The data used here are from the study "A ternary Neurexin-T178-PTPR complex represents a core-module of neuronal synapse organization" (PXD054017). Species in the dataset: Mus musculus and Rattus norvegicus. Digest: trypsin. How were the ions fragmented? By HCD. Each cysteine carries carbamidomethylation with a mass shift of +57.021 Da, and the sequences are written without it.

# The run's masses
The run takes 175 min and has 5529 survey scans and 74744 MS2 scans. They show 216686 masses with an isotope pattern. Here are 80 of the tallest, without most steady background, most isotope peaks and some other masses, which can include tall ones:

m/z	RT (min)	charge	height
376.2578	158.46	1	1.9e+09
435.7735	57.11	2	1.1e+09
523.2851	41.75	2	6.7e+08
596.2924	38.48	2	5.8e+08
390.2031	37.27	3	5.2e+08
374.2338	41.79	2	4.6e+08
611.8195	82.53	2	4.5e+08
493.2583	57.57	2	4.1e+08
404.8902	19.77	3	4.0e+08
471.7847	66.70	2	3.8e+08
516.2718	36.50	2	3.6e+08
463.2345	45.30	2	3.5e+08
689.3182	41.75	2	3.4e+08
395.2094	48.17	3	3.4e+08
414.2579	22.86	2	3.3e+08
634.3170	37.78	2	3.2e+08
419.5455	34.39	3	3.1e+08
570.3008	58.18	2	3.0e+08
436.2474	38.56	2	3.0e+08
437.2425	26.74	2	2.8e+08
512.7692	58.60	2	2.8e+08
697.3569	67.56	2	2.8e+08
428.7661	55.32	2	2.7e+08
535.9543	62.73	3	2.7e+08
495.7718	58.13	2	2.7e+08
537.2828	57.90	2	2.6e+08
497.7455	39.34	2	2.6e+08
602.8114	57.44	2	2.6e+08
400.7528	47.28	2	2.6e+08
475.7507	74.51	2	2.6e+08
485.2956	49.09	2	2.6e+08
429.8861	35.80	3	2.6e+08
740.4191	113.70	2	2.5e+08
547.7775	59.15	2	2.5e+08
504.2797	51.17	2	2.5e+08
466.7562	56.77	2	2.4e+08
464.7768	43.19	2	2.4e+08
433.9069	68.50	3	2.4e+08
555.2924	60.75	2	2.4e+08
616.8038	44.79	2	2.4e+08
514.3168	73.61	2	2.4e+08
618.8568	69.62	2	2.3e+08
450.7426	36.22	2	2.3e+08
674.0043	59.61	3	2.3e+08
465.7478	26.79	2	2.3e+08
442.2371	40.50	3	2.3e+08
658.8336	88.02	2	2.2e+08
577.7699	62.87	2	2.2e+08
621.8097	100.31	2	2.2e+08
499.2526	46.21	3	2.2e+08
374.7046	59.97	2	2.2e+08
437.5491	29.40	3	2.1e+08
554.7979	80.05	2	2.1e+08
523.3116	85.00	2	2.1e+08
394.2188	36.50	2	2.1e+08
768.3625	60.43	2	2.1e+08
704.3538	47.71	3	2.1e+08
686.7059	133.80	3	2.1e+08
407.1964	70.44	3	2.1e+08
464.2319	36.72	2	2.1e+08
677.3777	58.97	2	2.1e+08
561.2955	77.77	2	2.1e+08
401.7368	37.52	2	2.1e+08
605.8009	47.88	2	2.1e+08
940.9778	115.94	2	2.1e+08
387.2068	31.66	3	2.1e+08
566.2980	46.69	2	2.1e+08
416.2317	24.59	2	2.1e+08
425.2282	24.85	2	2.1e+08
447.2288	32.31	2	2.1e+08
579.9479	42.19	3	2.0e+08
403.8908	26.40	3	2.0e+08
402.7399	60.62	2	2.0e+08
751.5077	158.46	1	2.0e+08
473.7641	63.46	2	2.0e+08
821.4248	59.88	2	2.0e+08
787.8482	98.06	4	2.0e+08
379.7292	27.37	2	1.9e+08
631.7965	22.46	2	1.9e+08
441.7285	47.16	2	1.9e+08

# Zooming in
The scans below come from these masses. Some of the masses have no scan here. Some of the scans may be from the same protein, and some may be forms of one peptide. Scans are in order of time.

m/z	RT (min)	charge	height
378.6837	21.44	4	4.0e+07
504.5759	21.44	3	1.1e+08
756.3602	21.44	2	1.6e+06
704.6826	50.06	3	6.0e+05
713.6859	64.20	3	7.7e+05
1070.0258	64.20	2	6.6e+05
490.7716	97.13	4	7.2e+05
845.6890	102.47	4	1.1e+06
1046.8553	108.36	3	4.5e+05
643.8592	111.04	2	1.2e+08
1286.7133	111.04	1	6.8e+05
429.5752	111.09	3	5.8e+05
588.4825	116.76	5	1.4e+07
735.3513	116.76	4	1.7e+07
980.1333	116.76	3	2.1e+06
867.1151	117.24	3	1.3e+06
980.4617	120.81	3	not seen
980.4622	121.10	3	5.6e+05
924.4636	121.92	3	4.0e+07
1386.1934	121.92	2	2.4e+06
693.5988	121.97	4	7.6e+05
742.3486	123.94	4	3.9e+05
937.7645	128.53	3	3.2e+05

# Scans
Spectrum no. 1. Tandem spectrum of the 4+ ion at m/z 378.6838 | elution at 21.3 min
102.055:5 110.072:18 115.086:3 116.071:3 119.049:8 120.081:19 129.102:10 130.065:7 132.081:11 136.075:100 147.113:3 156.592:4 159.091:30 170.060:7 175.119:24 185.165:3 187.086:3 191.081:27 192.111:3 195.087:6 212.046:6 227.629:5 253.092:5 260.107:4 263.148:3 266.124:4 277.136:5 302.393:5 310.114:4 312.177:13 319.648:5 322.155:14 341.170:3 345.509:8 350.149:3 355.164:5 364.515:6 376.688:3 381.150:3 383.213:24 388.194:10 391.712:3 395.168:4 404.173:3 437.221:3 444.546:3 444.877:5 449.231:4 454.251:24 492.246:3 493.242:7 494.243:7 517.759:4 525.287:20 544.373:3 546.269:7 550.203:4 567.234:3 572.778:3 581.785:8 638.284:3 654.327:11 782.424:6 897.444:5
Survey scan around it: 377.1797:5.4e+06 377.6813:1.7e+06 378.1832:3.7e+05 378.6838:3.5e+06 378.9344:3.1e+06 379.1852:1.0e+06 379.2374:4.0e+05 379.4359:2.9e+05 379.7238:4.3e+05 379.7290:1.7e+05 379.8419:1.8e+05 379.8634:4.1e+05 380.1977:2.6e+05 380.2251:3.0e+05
Sequence: YWAGHDKEAAAHR (99%)
From: Contactin-1 (Cntn1, P12960)
What each peak is: 102.055 -> immonium E, 110.072 -> immonium H, 136.075 -> immonium Y, 156.592 -> y2++, 159.091 -> immonium W, 175.119 -> y1, 192.111 -> y3++, 195.087 -> internal GH, 227.629 -> y4++, 253.092 -> internal HD, 263.148 -> y5++, 266.124 -> internal AGH, 310.114 -> internal GHD, 312.177 -> y2, 322.155 -> a2, 345.509 -> y9+++, 350.149 -> b2, 364.515 -> y10+++, 381.150 -> internal AGHD, 383.213 -> y3, 388.194 -> y11+++, 391.712 -> y7++, 437.221 -> y4-NH3, 449.231 -> y8++, 454.251 -> y4, 517.759 -> y9++, 525.287 -> y5, 546.269 -> y10++, 572.778 -> y11-H2O++, 581.785 -> y11++, 654.327 -> y6, 782.424 -> y7, 897.444 -> y8

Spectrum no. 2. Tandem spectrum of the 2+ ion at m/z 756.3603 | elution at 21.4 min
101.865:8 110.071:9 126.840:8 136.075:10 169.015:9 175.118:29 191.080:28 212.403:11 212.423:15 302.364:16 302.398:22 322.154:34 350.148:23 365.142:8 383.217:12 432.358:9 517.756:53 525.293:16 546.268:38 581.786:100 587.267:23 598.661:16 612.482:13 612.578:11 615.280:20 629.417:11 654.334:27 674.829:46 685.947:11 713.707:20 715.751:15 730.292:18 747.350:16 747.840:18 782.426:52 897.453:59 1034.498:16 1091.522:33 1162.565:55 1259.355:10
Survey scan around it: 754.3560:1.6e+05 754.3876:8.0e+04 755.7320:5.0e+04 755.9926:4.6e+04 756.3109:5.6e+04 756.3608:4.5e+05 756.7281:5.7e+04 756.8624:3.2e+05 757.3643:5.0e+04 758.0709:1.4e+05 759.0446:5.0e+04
Same neutral mass as scan 1, at another charge and at about the same time. The peaks in common include scan 1's y3, y5, y6, y7, y8, y9++, y10++ and y11++.
Sequence: YWAGHDKEAAAHR (99%)
From: Contactin-1 (Cntn1, P12960)
What each peak is: 110.071 -> immonium H, 136.075 -> immonium Y, 175.118 -> y1, 322.154 -> a2, 350.148 -> b2, 383.217 -> y3, 517.756 -> y9++, 525.293 -> y5, 546.268 -> y10++, 581.786 -> y11++, 654.334 -> y6, 674.829 -> y12++, 730.292 -> b6, 747.350 -> parent-H2O++, 747.840 -> parent-NH3++, 782.426 -> y7, 897.453 -> y8, 1034.498 -> y9, 1091.522 -> y10, 1162.565 -> y11

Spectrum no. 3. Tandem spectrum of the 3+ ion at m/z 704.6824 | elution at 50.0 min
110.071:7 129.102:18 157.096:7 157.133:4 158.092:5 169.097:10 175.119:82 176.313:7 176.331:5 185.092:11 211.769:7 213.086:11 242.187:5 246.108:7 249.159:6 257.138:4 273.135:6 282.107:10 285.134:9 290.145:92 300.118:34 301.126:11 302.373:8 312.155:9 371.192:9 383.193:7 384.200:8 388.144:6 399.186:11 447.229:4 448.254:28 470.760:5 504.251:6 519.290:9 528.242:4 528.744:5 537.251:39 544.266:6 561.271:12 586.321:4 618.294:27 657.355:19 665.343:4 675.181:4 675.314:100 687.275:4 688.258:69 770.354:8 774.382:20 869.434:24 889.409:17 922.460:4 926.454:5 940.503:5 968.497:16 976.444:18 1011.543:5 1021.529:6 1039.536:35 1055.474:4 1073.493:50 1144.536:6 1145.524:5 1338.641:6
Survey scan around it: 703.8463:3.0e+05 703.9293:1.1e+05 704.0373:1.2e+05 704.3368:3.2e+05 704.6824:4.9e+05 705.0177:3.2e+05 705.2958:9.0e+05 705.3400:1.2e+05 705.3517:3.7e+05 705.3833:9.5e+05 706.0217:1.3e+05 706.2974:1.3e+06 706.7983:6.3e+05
Sequence: IKTDGAAPN(deam)VAPSDVGGGGGTNR (98%)
From: Contactin-1 (Cntn1, P12960)
What each peak is: 129.102 -> internal VG-CO, 157.096 -> internal VG, 158.092 -> y1-NH3, 169.097 -> internal AP, 175.119 -> y1, 185.092 -> internal PS, 213.086 -> internal PN(deam), 242.187 -> b2, 282.107 -> internal PSD-H2O, 300.118 -> internal PSD, 301.126 -> internal PSD 13C, 312.155 -> internal PN(deam)V, 383.193 -> internal APN(deam)V, 399.186 -> internal PSDV, 447.229 -> y4, 504.251 -> y5, 528.242 -> y12-H2O++, 528.744 -> y12-NH3++, 537.251 -> y12++, 561.271 -> y6, 586.321 -> b6, 618.294 -> y7, 657.355 -> b7, 675.314 -> y8, 774.382 -> y9, 869.434 -> b9, 889.409 -> y10, 940.503 -> a10, 968.497 -> b10, 976.444 -> y11, 1011.543 -> a11, 1021.529 -> b11-H2O, 1039.536 -> b11, 1055.474 -> y12-H2O, 1073.493 -> y12, 1144.536 -> y13, 1145.524 -> y13 13C, 1338.641 -> b14

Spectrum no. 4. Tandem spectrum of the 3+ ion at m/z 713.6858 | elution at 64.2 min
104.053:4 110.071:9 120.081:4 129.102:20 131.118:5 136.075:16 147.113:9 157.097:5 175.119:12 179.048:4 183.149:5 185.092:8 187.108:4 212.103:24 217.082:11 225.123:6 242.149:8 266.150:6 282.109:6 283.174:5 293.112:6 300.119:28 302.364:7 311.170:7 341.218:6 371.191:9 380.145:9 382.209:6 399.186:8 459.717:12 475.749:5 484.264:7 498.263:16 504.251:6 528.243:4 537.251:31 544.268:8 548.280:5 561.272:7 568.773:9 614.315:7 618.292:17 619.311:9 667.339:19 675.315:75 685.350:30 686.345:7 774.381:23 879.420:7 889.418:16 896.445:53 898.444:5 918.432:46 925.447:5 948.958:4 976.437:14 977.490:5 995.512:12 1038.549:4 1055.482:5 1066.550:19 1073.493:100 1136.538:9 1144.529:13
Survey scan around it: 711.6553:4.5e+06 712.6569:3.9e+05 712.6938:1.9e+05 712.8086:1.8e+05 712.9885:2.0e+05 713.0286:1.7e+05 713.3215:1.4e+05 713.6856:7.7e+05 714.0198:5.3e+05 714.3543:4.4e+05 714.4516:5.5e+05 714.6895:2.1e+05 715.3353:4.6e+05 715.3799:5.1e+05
Compared with scan 3, this peptide measures about 27.01 Da heavier. Recurring here: scan 3's y7, y8, y9, y10, y11, y12, y12++ and y13. Moved by the same mass: scan 3's b9 to 896.445, b10 to 995.512, b11 to 1066.550.
Sequence: (fo)-IKTDGAAPNVAPSDVGGGGGTNR (80%) / IKT(fo)DGAAPNVAPSDVGGGGGTNR (5%)
From: Contactin-1 (Cntn1, P12960)
What each peak is for the leading candidate: 129.102 -> internal VG-CO, 157.097 -> internal VG, 175.119 -> y1, 185.092 -> internal PS, 212.103 -> internal PN, 217.082 -> internal TD, 282.109 -> internal PSD-H2O, 300.119 -> internal PSD, 311.170 -> internal PNV, 382.209 -> internal APNV, 399.186 -> internal PSDV, 498.263 -> b10++, 504.251 -> y5, 528.243 -> y12-H2O++, 537.251 -> y12++, 561.272 -> y6, 614.315 -> b6, 618.292 -> y7, 667.339 -> b7-H2O, 675.315 -> y8, 685.350 -> b7, 686.345 -> b7 13C, 774.381 -> y9, 879.420 -> b9-NH3, 889.418 -> y10, 896.445 -> b9, 976.437 -> y11, 995.512 -> b10, 1038.549 -> a11, 1055.482 -> y12-H2O, 1066.550 -> b11, 1073.493 -> y12, 1144.529 -> y13

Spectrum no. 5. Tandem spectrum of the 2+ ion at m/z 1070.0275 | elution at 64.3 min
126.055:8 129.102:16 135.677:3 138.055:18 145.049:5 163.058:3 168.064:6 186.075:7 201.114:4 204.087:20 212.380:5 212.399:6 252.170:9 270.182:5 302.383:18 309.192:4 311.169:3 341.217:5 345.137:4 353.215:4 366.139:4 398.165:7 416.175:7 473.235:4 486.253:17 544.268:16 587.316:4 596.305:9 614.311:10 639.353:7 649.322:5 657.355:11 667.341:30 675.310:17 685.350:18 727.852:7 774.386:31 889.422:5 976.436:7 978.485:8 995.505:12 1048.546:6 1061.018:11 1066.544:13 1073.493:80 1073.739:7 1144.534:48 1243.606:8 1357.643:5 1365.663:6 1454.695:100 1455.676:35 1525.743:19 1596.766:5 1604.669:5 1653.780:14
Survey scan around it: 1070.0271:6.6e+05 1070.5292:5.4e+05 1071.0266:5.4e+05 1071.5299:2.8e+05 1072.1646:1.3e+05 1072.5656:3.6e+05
Against scan 3, the neutral mass is about 27.02 Da heavier. Recurring here: that scan's y8, y9, y10, y11, y12 and y13. Moved by the same mass: scan 3's b10 to 995.505, b11 to 1066.544, b14 to 1365.663.
Sequence: (fo)-IKTDGAAPNVAPSDVGGGGGTNR (80%) / IK(fo)TDGAAPNVAPSDVGGGGGTNR (10%)
From: Contactin-1 (Cntn1, P12960)
What each peak is for the leading candidate: 252.170 -> b2-H2O, 270.182 -> b2, 311.169 -> internal PNV, 345.137 -> internal TDGA, 353.215 -> b3-H2O, 486.253 -> b4, 596.305 -> b6-H2O, 614.311 -> b6, 657.355 -> a7, 667.341 -> b7-H2O, 675.310 -> y8, 685.350 -> b7, 727.852 -> y16++, 774.386 -> y9, 889.422 -> y10, 976.436 -> y11, 978.485 -> b10-NH3, 995.505 -> b10, 1048.546 -> b11-H2O, 1061.018 -> parent-H2O++, 1066.544 -> b11, 1073.493 -> y12, 1144.534 -> y13, 1243.606 -> y14, 1357.643 -> y15, 1365.663 -> b14, 1454.695 -> y16, 1455.676 -> y16 13C, 1525.743 -> y17, 1596.766 -> y18, 1653.780 -> y19

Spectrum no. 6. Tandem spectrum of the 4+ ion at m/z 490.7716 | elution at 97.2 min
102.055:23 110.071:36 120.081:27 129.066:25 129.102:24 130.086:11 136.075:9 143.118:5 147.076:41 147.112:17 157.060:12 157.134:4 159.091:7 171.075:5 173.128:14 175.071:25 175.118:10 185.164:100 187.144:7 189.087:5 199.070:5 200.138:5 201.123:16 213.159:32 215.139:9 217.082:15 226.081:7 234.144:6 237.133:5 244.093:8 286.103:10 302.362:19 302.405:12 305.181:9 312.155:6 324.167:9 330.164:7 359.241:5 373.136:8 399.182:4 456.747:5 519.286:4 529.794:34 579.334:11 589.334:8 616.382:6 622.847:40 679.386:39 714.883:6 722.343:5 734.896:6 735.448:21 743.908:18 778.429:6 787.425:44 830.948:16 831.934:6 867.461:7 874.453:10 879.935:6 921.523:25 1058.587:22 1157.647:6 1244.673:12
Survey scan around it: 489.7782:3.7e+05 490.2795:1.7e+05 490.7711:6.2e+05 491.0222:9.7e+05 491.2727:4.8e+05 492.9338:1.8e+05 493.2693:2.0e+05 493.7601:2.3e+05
Sequence: VLSSSEISVHWKHVLE(-h2o)K (85%)
From: Contactin-1 (Cntn1, P12960)
What each peak is: 102.055 -> immonium E, 110.071 -> immonium H, 129.102 -> y1-H2O, 130.086 -> y1-NH3, 147.076 -> internal SS-CO, 147.112 -> y1, 157.060 -> internal SS-H2O, 159.091 -> immonium W, 173.128 -> internal LS-CO, 175.071 -> internal SS, 185.164 -> a2, 189.087 -> internal SE-CO, 199.070 -> internal SE-H2O, 201.123 -> internal LS, 213.159 -> b2, 217.082 -> internal SE, 237.133 -> internal VH, 312.155 -> internal SEI-H2O, 324.167 -> internal SVH, 330.164 -> internal SEI, 529.794 -> y8++, 579.334 -> y9++, 589.334 -> y5-H2O, 622.847 -> y10++, 679.386 -> y11++, 734.896 -> y12-H2O++, 735.448 -> y6, 743.908 -> y12++, 778.429 -> y13-H2O++, 787.425 -> y13++, 830.948 -> y14++, 874.453 -> y15++, 921.523 -> y7, 1058.587 -> y8, 1157.647 -> y9, 1244.673 -> y10

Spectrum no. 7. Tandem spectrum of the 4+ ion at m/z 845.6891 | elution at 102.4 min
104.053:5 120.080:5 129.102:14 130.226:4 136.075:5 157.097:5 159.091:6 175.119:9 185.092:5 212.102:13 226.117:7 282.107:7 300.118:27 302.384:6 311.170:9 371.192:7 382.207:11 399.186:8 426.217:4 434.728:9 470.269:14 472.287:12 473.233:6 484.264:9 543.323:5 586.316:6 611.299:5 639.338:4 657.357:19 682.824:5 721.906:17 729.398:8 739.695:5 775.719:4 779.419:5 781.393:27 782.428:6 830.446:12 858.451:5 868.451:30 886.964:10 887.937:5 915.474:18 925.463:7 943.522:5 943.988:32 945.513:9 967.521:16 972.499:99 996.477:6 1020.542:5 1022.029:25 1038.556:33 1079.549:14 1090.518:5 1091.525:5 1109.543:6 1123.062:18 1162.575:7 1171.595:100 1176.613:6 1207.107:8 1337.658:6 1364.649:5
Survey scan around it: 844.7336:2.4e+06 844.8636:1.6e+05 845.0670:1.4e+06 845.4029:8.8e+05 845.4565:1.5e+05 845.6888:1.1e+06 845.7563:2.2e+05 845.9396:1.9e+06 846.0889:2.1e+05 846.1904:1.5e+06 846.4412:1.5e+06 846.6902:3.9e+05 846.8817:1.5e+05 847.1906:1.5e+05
Relative to scan 3, this peptide measures about 1267.70 Da heavier. The peaks in common include scan 3's b6, b7 and y1.
Sequence: IKTDGAAPNVAPSDVGGGGGTN(deam)RELTITWAPLSR (98%)
From: Contactin-1 (Cntn1, P12960)
What each peak is: 129.102 -> internal VG-CO, 157.097 -> internal VG, 159.091 -> immonium W, 175.119 -> y1, 185.092 -> internal PS, 212.102 -> internal PN, 282.107 -> internal PSD-H2O, 300.118 -> internal PSD, 311.170 -> internal PNV, 382.207 -> internal APNV, 399.186 -> internal PSDV, 426.217 -> b9-NH3++, 434.728 -> b9++, 472.287 -> y4, 484.264 -> b10++, 543.323 -> y5, 586.316 -> b6, 639.338 -> b7-H2O, 657.357 -> b7, 721.906 -> y12++, 729.398 -> y6, 779.419 -> y13++, 781.393 -> y23+++, 830.446 -> y7, 858.451 -> y15++, 868.451 -> b9, 886.964 -> y16++, 915.474 -> y17++, 943.522 -> y8, 943.988 -> y18++, 967.521 -> b10, 972.499 -> y19++, 1020.542 -> b11-H2O, 1022.029 -> y20++, 1038.556 -> b11, 1079.549 -> y21++, 1123.062 -> y22++, 1162.575 -> y23-H2O++, 1171.595 -> y23++, 1207.107 -> y24++, 1337.658 -> b14

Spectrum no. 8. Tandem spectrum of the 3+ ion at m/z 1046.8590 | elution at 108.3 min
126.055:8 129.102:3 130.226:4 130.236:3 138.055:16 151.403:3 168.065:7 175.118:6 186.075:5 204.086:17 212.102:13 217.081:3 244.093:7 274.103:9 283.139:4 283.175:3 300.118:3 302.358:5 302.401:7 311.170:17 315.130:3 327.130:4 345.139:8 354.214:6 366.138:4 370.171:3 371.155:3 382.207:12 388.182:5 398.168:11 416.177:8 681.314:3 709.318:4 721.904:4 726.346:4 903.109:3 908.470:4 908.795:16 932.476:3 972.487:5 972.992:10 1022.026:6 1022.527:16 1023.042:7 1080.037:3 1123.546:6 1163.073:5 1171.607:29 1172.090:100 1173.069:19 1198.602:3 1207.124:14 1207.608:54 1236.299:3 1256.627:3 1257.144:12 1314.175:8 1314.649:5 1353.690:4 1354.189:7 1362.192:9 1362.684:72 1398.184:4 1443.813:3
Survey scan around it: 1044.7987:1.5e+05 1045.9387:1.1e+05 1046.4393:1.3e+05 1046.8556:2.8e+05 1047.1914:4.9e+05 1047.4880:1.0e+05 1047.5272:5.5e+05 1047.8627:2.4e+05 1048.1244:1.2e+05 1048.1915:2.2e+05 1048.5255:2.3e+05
Sequence: TDGAAPNVAPSDVGGGGGTN(deam)RELTITWAPLSR (40%)
From: Contactin-1 (Cntn1, P12960), if the peptide is right
What each peak is: 175.118 -> y1, 217.081 -> b2, 244.093 -> internal DGA, 274.103 -> b3, 283.139 -> internal APN, 300.118 -> internal PSD, 311.170 -> internal PNV, 315.130 -> internal DGAA, 327.130 -> b4-H2O, 345.139 -> b4, 371.155 -> internal APSD, 382.207 -> internal APNV, 388.182 -> a5, 398.168 -> b5-H2O, 416.177 -> b5, 709.318 -> b8-NH3, 721.904 -> y12++, 726.346 -> b8, 972.487 -> y19++, 972.992 -> y19++ 13C, 1022.026 -> y20++, 1163.073 -> y23-NH3++, 1171.607 -> y23++, 1198.602 -> y24-NH3++, 1207.124 -> y24++, 1256.627 -> y25++, 1353.690 -> y27-NH3++, 1354.189 -> y27-NH3++ 13C, 1362.192 -> y27++

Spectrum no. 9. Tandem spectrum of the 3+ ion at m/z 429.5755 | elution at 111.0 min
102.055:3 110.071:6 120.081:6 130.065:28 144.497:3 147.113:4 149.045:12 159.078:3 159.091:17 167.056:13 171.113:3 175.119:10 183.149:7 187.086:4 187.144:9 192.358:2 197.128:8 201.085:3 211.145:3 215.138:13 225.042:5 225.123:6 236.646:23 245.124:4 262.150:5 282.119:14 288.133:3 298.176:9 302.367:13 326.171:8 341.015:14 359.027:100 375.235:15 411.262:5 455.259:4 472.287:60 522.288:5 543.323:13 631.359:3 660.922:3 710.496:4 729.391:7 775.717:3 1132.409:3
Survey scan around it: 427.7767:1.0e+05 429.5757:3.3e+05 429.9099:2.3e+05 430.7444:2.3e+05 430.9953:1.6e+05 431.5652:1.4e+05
Relative to scan 7, this peptide measures about 2093.02 Da lighter. Recurring here: that scan's y1, y4 and y5.
Sequence: ELTITWAPLSR (99%)
From: Contactin-1 (Cntn1, P12960)
What each peak is: 102.055 -> a1, 159.091 -> immonium W, 175.119 -> y1, 215.138 -> a2, 225.123 -> b2-H2O, 236.646 -> y4++, 245.124 -> y2-NH3, 262.150 -> y2, 298.176 -> internal PLS, 326.171 -> b3-H2O, 375.235 -> y3, 455.259 -> y4-NH3, 472.287 -> y4, 543.323 -> y5

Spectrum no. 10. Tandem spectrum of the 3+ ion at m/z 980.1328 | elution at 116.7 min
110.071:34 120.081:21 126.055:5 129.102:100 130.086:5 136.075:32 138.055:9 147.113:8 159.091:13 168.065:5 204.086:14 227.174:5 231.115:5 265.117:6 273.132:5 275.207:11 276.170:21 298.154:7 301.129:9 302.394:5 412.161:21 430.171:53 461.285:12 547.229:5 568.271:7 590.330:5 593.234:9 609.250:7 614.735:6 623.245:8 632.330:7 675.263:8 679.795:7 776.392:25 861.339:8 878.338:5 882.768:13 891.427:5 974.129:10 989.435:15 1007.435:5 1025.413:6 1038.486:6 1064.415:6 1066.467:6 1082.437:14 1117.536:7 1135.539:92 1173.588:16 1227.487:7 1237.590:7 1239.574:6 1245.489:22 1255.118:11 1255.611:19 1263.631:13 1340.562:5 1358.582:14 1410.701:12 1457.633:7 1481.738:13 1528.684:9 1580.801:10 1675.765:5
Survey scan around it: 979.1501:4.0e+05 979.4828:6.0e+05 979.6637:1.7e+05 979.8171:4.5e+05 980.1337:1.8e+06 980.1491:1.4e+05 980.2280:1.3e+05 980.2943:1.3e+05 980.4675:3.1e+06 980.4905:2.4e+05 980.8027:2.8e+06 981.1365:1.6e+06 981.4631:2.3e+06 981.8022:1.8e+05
Sequence: EYHYGNNFGYIVAFKPFDGEEWKK (99%)
From: Contactin-1 (Cntn1, P12960)
What each peak is: 110.071 -> immonium H, 120.081 -> immonium F, 129.102 -> y1-H2O, 130.086 -> y1-NH3, 136.075 -> immonium Y, 147.113 -> y1, 159.091 -> immonium W, 265.117 -> a2, 273.132 -> internal YH-CO, 275.207 -> y2, 276.170 -> internal FK, 301.129 -> internal YH, 412.161 -> b3-H2O, 430.171 -> b3, 461.285 -> y3, 568.271 -> y9++, 590.330 -> y4, 593.234 -> b4, 614.735 -> b10-NH3++, 623.245 -> b10++, 632.330 -> y10++, 675.263 -> internal PFDGEE, 679.795 -> b11++, 776.392 -> y6, 878.338 -> b7, 882.768 -> y22+++, 891.427 -> y7, 974.129 -> parent-H2O+++, 1025.413 -> b8, 1038.486 -> y8, 1064.415 -> b9-H2O, 1082.437 -> b9, 1117.536 -> y9-H2O, 1135.539 -> y9, 1173.588 -> y20++, 1227.487 -> b10-H2O, 1239.574 -> b21++, 1245.489 -> b10, 1255.118 -> y21++, 1255.611 -> y21++ 13C, 1263.631 -> y10, 1340.562 -> b11-H2O, 1358.582 -> b11, 1410.701 -> y11, 1457.633 -> b12, 1481.738 -> y12, 1528.684 -> b13, 1580.801 -> y13, 1675.765 -> b14

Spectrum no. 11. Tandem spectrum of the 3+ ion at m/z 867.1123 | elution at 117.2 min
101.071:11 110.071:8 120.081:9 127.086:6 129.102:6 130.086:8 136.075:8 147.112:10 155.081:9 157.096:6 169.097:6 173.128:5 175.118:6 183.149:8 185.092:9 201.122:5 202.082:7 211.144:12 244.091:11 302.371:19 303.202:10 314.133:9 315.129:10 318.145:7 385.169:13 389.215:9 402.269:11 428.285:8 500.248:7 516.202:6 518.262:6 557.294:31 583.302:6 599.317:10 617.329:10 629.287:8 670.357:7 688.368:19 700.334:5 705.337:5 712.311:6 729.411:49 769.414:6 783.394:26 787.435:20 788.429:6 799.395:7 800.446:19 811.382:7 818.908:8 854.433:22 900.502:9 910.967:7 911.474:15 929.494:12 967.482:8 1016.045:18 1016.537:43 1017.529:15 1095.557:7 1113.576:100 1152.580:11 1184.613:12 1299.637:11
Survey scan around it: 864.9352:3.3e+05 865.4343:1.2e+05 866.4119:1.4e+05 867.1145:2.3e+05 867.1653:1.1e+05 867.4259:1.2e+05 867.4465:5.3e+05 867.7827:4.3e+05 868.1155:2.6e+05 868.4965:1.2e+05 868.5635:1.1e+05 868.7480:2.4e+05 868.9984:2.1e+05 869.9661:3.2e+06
Sequence: GPYSLVAVINSAQDAPSEAPTEVGVK (99%)
From: Contactin-1 (Cntn1, P12960)
What each peak is: 101.071 -> immonium Q, 127.086 -> a2, 129.102 -> y1-H2O, 130.086 -> y1-NH3, 136.075 -> immonium Y, 147.112 -> y1, 155.081 -> b2, 157.096 -> internal VG, 169.097 -> internal AP, 173.128 -> internal SL-CO, 185.092 -> internal PS, 201.122 -> internal SL, 202.082 -> internal NS, 244.091 -> internal QD, 303.202 -> y3, 314.133 -> internal PSE, 315.129 -> internal AQD, 318.145 -> b3, 385.169 -> internal APSE, 402.269 -> y4, 500.248 -> b5-H2O, 518.262 -> b5, 557.294 -> y11++, 583.302 -> internal PTEVGV, 599.317 -> b6-H2O, 617.329 -> b6, 670.357 -> b7-H2O, 688.368 -> b7, 705.337 -> y14-H2O++, 729.411 -> y7, 769.414 -> b8-H2O, 787.435 -> b8, 788.429 -> b8 13C, 800.446 -> y8, 900.502 -> b9, 911.474 -> y9-H2O, 929.494 -> y9, 1016.537 -> y10, 1017.529 -> y10 13C, 1095.557 -> y11-H2O, 1113.576 -> y11, 1184.613 -> y12, 1299.637 -> y13

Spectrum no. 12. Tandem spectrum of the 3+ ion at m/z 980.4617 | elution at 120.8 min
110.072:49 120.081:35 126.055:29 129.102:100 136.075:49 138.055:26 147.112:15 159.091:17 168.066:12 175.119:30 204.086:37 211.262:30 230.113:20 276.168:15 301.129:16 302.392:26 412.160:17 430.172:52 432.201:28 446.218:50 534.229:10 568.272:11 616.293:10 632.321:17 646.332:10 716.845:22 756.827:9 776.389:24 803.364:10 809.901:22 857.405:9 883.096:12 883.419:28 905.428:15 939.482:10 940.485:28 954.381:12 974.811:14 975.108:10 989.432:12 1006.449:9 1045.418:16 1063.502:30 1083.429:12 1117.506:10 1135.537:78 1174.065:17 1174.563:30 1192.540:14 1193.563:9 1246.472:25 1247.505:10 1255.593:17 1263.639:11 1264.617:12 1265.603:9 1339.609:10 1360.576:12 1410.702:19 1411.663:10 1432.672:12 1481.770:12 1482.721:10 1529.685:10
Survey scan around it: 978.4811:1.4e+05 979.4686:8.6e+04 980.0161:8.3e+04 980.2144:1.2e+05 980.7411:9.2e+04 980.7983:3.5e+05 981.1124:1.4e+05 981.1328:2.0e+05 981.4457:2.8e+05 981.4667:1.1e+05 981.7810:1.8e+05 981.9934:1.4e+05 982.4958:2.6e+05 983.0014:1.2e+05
Sequence: EYHYGN(deam)NFGYIVAFKPFDGEEWKK (45%) / EYHYGNN(deam)FGYIVAFKPFDGEEWKK (40%)
From: Contactin-1 (Cntn1, P12960)
What each peak is for the leading candidate: 110.072 -> immonium H, 120.081 -> immonium F, 129.102 -> y1-H2O, 136.075 -> immonium Y, 147.112 -> y1, 159.091 -> immonium W, 276.168 -> internal FK, 301.129 -> internal YH, 412.160 -> b3-H2O, 430.172 -> b3, 446.218 -> y7++, 568.272 -> y9++, 632.321 -> y10++, 756.827 -> b13-NH3++, 776.389 -> y6, 883.096 -> y22+++, 883.419 -> y22+++ 13C, 1083.429 -> b9, 1117.506 -> y9-H2O, 1135.537 -> y9, 1174.065 -> y20++, 1174.563 -> y20++ 13C, 1246.472 -> b10, 1255.593 -> y21++, 1263.639 -> y10, 1410.702 -> y11, 1481.770 -> y12, 1529.685 -> b13

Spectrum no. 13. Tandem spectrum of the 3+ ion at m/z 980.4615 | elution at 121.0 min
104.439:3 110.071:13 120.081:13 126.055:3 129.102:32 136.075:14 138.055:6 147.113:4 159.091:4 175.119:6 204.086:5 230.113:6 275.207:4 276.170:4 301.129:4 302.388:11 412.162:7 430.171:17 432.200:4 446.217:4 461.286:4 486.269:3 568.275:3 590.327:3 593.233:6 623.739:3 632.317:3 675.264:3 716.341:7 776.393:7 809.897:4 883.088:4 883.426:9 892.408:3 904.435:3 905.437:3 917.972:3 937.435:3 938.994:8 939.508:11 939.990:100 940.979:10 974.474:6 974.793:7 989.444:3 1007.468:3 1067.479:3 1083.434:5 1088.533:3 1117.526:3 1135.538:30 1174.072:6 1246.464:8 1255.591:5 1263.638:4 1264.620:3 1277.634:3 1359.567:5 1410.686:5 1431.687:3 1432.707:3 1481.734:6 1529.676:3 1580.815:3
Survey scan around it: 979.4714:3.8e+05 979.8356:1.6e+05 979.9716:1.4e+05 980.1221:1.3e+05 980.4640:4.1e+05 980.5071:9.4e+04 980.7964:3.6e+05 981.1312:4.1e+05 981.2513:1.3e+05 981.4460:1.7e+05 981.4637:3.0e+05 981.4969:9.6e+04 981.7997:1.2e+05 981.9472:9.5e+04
Relative to scan 10, this peptide measures about 0.99 Da heavier. Shared peaks include that scan's y6, y9, y9++, y10, y10++, y11, y12 and y13. Moved by the same mass, divided by the ion's charge: scan 10's b9 to 1083.434, b10 to 1246.464, b10++ to 623.739, b11 to 1359.567, b13 to 1529.676.
Sequence: EYHYGNN(deam)FGYIVAFKPFDGEEWKK (70%) / EYHYGN(deam)NFGYIVAFKPFDGEEWKK (20%)
From: Contactin-1 (Cntn1, P12960)
What each peak is for the leading candidate: 110.071 -> immonium H, 120.081 -> immonium F, 129.102 -> y1-H2O, 136.075 -> immonium Y, 147.113 -> y1, 159.091 -> immonium W, 275.207 -> y2, 276.170 -> internal FK, 301.129 -> internal YH, 412.162 -> b3-H2O, 430.171 -> b3, 446.217 -> y7++, 461.286 -> y3, 568.275 -> y9++, 590.327 -> y4, 593.233 -> b4, 623.739 -> b10++, 632.317 -> y10++, 675.264 -> internal PFDGEE, 776.393 -> y6, 883.088 -> y22+++, 883.426 -> y22+++ 13C, 937.435 -> y23+++, 974.474 -> parent-H2O+++, 974.793 -> parent-NH3+++, 1083.434 -> b9, 1088.533 -> y18++, 1117.526 -> y9-H2O, 1135.538 -> y9, 1174.072 -> y20++, 1246.464 -> b10, 1255.591 -> y21++, 1263.638 -> y10, 1359.567 -> b11, 1410.686 -> y11, 1481.734 -> y12, 1529.676 -> b13, 1580.815 -> y13

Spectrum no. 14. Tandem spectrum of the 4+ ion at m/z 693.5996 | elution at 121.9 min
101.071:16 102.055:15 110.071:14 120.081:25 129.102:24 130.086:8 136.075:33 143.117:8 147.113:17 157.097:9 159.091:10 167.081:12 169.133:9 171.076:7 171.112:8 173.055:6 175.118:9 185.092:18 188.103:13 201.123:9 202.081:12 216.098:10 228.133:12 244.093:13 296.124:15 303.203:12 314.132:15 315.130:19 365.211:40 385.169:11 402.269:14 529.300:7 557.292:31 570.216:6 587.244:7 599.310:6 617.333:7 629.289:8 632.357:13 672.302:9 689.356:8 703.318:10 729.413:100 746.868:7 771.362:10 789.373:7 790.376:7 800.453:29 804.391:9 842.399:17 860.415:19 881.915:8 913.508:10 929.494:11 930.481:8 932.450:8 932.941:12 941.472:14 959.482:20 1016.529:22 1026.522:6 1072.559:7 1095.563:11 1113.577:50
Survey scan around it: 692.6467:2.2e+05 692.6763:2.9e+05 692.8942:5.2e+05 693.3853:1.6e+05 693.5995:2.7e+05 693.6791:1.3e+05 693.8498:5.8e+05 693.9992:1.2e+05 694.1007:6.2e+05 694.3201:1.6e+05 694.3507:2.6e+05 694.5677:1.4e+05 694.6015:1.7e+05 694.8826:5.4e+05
Relative to scan 11, the neutral mass is about 172.05 Da heavier. Shared peaks include that scan's y3, y4, y7, y8, y9, y10, y11 and y11++. Shifted by that mass: scan 11's b6 to 789.373 (b8 here), b7 to 860.415 (b9 here), b8 to 959.482 (b10 here), b9 to 1072.559 (b11 here).
Sequence: GDGPYSLVAVINSAQDAPSEAPTEVGVK (99%)
From: Contactin-1 (Cntn1, P12960)
What each peak is: 101.071 -> immonium Q, 102.055 -> immonium E, 129.102 -> y1-H2O, 130.086 -> y1-NH3, 136.075 -> immonium Y, 143.117 -> internal VA-CO, 147.113 -> y1, 157.097 -> internal VG, 167.081 -> internal PS-H2O, 171.112 -> internal VA, 173.055 -> b2, 185.092 -> internal PS, 201.123 -> internal SL, 202.081 -> a3, 216.098 -> internal QD-CO, 228.133 -> internal IN, 244.093 -> internal QD, 296.124 -> internal PSE-H2O, 303.203 -> y3, 314.132 -> internal PSE, 315.130 -> internal AQD, 365.211 -> y7++, 385.169 -> internal APSE, 402.269 -> y4, 557.292 -> y11++, 632.357 -> y6, 672.302 -> b7-H2O, 729.413 -> y7, 771.362 -> b8-H2O, 789.373 -> b8, 790.376 -> b8 13C, 800.453 -> y8, 842.399 -> b9-H2O, 860.415 -> b9, 929.494 -> y9, 941.472 -> b10-H2O, 959.482 -> b10, 1016.529 -> y10, 1072.559 -> b11, 1095.563 -> y11-H2O, 1113.577 -> y11

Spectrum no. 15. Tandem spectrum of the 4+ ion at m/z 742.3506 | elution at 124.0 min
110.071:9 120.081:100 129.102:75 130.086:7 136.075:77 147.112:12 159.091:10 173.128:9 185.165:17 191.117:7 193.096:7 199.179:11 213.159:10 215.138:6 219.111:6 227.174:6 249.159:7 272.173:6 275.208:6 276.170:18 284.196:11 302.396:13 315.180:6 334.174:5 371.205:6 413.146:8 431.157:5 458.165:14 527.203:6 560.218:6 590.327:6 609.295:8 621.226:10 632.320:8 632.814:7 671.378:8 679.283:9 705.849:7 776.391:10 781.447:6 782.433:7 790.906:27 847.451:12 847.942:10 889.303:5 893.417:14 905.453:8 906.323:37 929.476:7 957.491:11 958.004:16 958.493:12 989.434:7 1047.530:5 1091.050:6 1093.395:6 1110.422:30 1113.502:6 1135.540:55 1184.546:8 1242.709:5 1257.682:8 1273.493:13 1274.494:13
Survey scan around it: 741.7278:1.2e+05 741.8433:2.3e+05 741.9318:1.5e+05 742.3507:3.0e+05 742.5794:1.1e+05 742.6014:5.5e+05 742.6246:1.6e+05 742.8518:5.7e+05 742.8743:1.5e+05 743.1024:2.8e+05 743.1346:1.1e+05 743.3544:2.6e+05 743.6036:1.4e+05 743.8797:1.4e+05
Relative to scan 10, this peptide measures about 28.00 Da heavier. Shared peaks include scan 10's y1, y2, y4, y6, y9 and y10++. Shifted by that mass: scan 10's b3 to 458.165, b4 to 621.226, b7 to 906.323, b9 to 1110.422, b10 to 1273.493.
Sequence: (fo)-EYHYGNNFGYIVAFKPFDGEEWKK (75%)
From: Contactin-1 (Cntn1, P12960), if the peptide is right
What each peak is: 110.071 -> immonium H, 120.081 -> immonium F, 129.102 -> y1-H2O, 130.086 -> y1-NH3, 136.075 -> immonium Y, 147.112 -> y1, 159.091 -> immonium W, 185.165 -> internal IV-CO, 191.117 -> internal AF-CO, 213.159 -> internal IV, 219.111 -> internal AF, 275.208 -> y2, 276.170 -> internal FK, 284.196 -> internal IVA, 315.180 -> internal WK, 334.174 -> internal GYI, 458.165 -> b3, 527.203 -> b8++, 590.327 -> y4, 621.226 -> b4, 632.320 -> y10++, 632.814 -> y10++ 13C, 705.849 -> y11++, 776.391 -> y6, 790.906 -> y13++, 847.451 -> y14++, 847.942 -> y14++ 13C, 889.303 -> b7-NH3, 906.323 -> b7, 957.491 -> y16++, 958.004 -> y16++ 13C, 958.493 -> y16++ 13C2, 1093.395 -> b9-NH3, 1110.422 -> b9, 1135.540 -> y9, 1273.493 -> b10, 1274.494 -> b10 13C

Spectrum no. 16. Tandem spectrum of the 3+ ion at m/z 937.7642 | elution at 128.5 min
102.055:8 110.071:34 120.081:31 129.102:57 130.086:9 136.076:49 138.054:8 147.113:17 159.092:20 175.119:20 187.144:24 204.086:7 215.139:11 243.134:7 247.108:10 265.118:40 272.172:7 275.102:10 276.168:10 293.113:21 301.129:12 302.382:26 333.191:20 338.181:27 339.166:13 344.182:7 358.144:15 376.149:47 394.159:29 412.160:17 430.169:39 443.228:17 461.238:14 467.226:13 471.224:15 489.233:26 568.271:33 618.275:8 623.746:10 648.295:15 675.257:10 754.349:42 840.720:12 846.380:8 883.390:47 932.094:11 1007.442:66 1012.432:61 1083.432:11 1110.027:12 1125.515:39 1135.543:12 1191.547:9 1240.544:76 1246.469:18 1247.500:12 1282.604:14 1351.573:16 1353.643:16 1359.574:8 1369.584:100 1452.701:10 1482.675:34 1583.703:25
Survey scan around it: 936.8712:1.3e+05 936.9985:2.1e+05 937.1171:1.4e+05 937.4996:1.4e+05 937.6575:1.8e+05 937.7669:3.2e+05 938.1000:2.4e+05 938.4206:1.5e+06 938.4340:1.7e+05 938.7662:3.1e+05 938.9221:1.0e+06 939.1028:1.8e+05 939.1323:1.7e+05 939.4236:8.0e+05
Sequence: EYHYGNN(deam)FGYIVAFKPFDGEEWK (50%) / EYHYGN(deam)NFGYIVAFKPFDGEEWK (45%)
From: Contactin-1 (Cntn1, P12960)
What each peak is for the leading candidate: 102.055 -> a1, 110.071 -> immonium H, 120.081 -> immonium F, 129.102 -> y1-H2O, 130.086 -> y1-NH3, 136.076 -> immonium Y, 147.113 -> y1, 159.092 -> immonium W, 265.118 -> a2, 275.102 -> b2-H2O, 293.113 -> b2, 333.191 -> y2, 358.144 -> internal HYG, 412.160 -> b3-H2O, 430.169 -> b3, 568.271 -> y9++, 623.746 -> b10++, 648.295 -> y5, 675.257 -> internal PFDGEE, 932.094 -> parent-NH3+++, 1007.442 -> y8, 1083.432 -> b9, 1110.027 -> y19++, 1135.543 -> y9, 1191.547 -> y20++, 1246.469 -> b10, 1282.604 -> y10, 1353.643 -> y11, 1359.574 -> b11, 1452.701 -> y12

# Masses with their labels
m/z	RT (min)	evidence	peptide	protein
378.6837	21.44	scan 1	YWAGHDKEAAAHR	Cntn1
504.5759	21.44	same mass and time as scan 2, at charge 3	YWAGHDKEAAAHR	Cntn1
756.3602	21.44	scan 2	YWAGHDKEAAAHR	Cntn1
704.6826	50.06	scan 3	IKTDGAAPN(deam)VAPSDVGGGGGTNR	Cntn1
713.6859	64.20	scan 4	(fo)-IKTDGAAPNVAPSDVGGGGGTNR (site uncertain)	Cntn1
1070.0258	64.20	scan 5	(fo)-IKTDGAAPNVAPSDVGGGGGTNR (site uncertain)	Cntn1
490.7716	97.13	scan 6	VLSSSEISVHWKHVLE(-h2o)K	Cntn1
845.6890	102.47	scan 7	IKTDGAAPNVAPSDVGGGGGTN(deam)RELTITWAPLSR	Cntn1
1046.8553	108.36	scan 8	TDGAAPNVAPSDVGGGGGTN(deam)RELTITWAPLSR (only a guess)	Cntn1, if the peptide is right
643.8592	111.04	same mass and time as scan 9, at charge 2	ELTITWAPLSR	Cntn1
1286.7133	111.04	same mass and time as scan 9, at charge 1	ELTITWAPLSR	Cntn1
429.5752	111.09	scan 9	ELTITWAPLSR	Cntn1
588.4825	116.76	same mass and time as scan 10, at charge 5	EYHYGNNFGYIVAFKPFDGEEWKK	Cntn1
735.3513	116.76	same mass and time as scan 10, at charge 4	EYHYGNNFGYIVAFKPFDGEEWKK	Cntn1
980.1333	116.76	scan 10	EYHYGNNFGYIVAFKPFDGEEWKK	Cntn1
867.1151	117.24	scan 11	GPYSLVAVINSAQDAPSEAPTEVGVK	Cntn1
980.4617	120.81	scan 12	EYHYGN(deam)NFGYIVAFKPFDGEEWKK (site uncertain)	Cntn1
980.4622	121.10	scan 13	EYHYGNN(deam)FGYIVAFKPFDGEEWKK (site uncertain)	Cntn1
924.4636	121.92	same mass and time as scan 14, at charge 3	GDGPYSLVAVINSAQDAPSEAPTEVGVK	Cntn1
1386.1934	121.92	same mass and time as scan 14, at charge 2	GDGPYSLVAVINSAQDAPSEAPTEVGVK	Cntn1
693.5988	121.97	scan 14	GDGPYSLVAVINSAQDAPSEAPTEVGVK	Cntn1
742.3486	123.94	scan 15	(fo)-EYHYGNNFGYIVAFKPFDGEEWKK (uncertain)	Cntn1, if the peptide is right
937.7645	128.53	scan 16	EYHYGNN(deam)FGYIVAFKPFDGEEWK (site uncertain)	Cntn1

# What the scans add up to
- Scans 1, 2, 3, 4, 5, 6, 7, 9, 10, 11, 12, 13, 14 and 16: 9 peptides of Contactin-1 (Cntn1, P12960). These scans cover residues 701-758, 793-837 and 846-858 of its 1020 residues. Scans 8 and 15 may belong here too.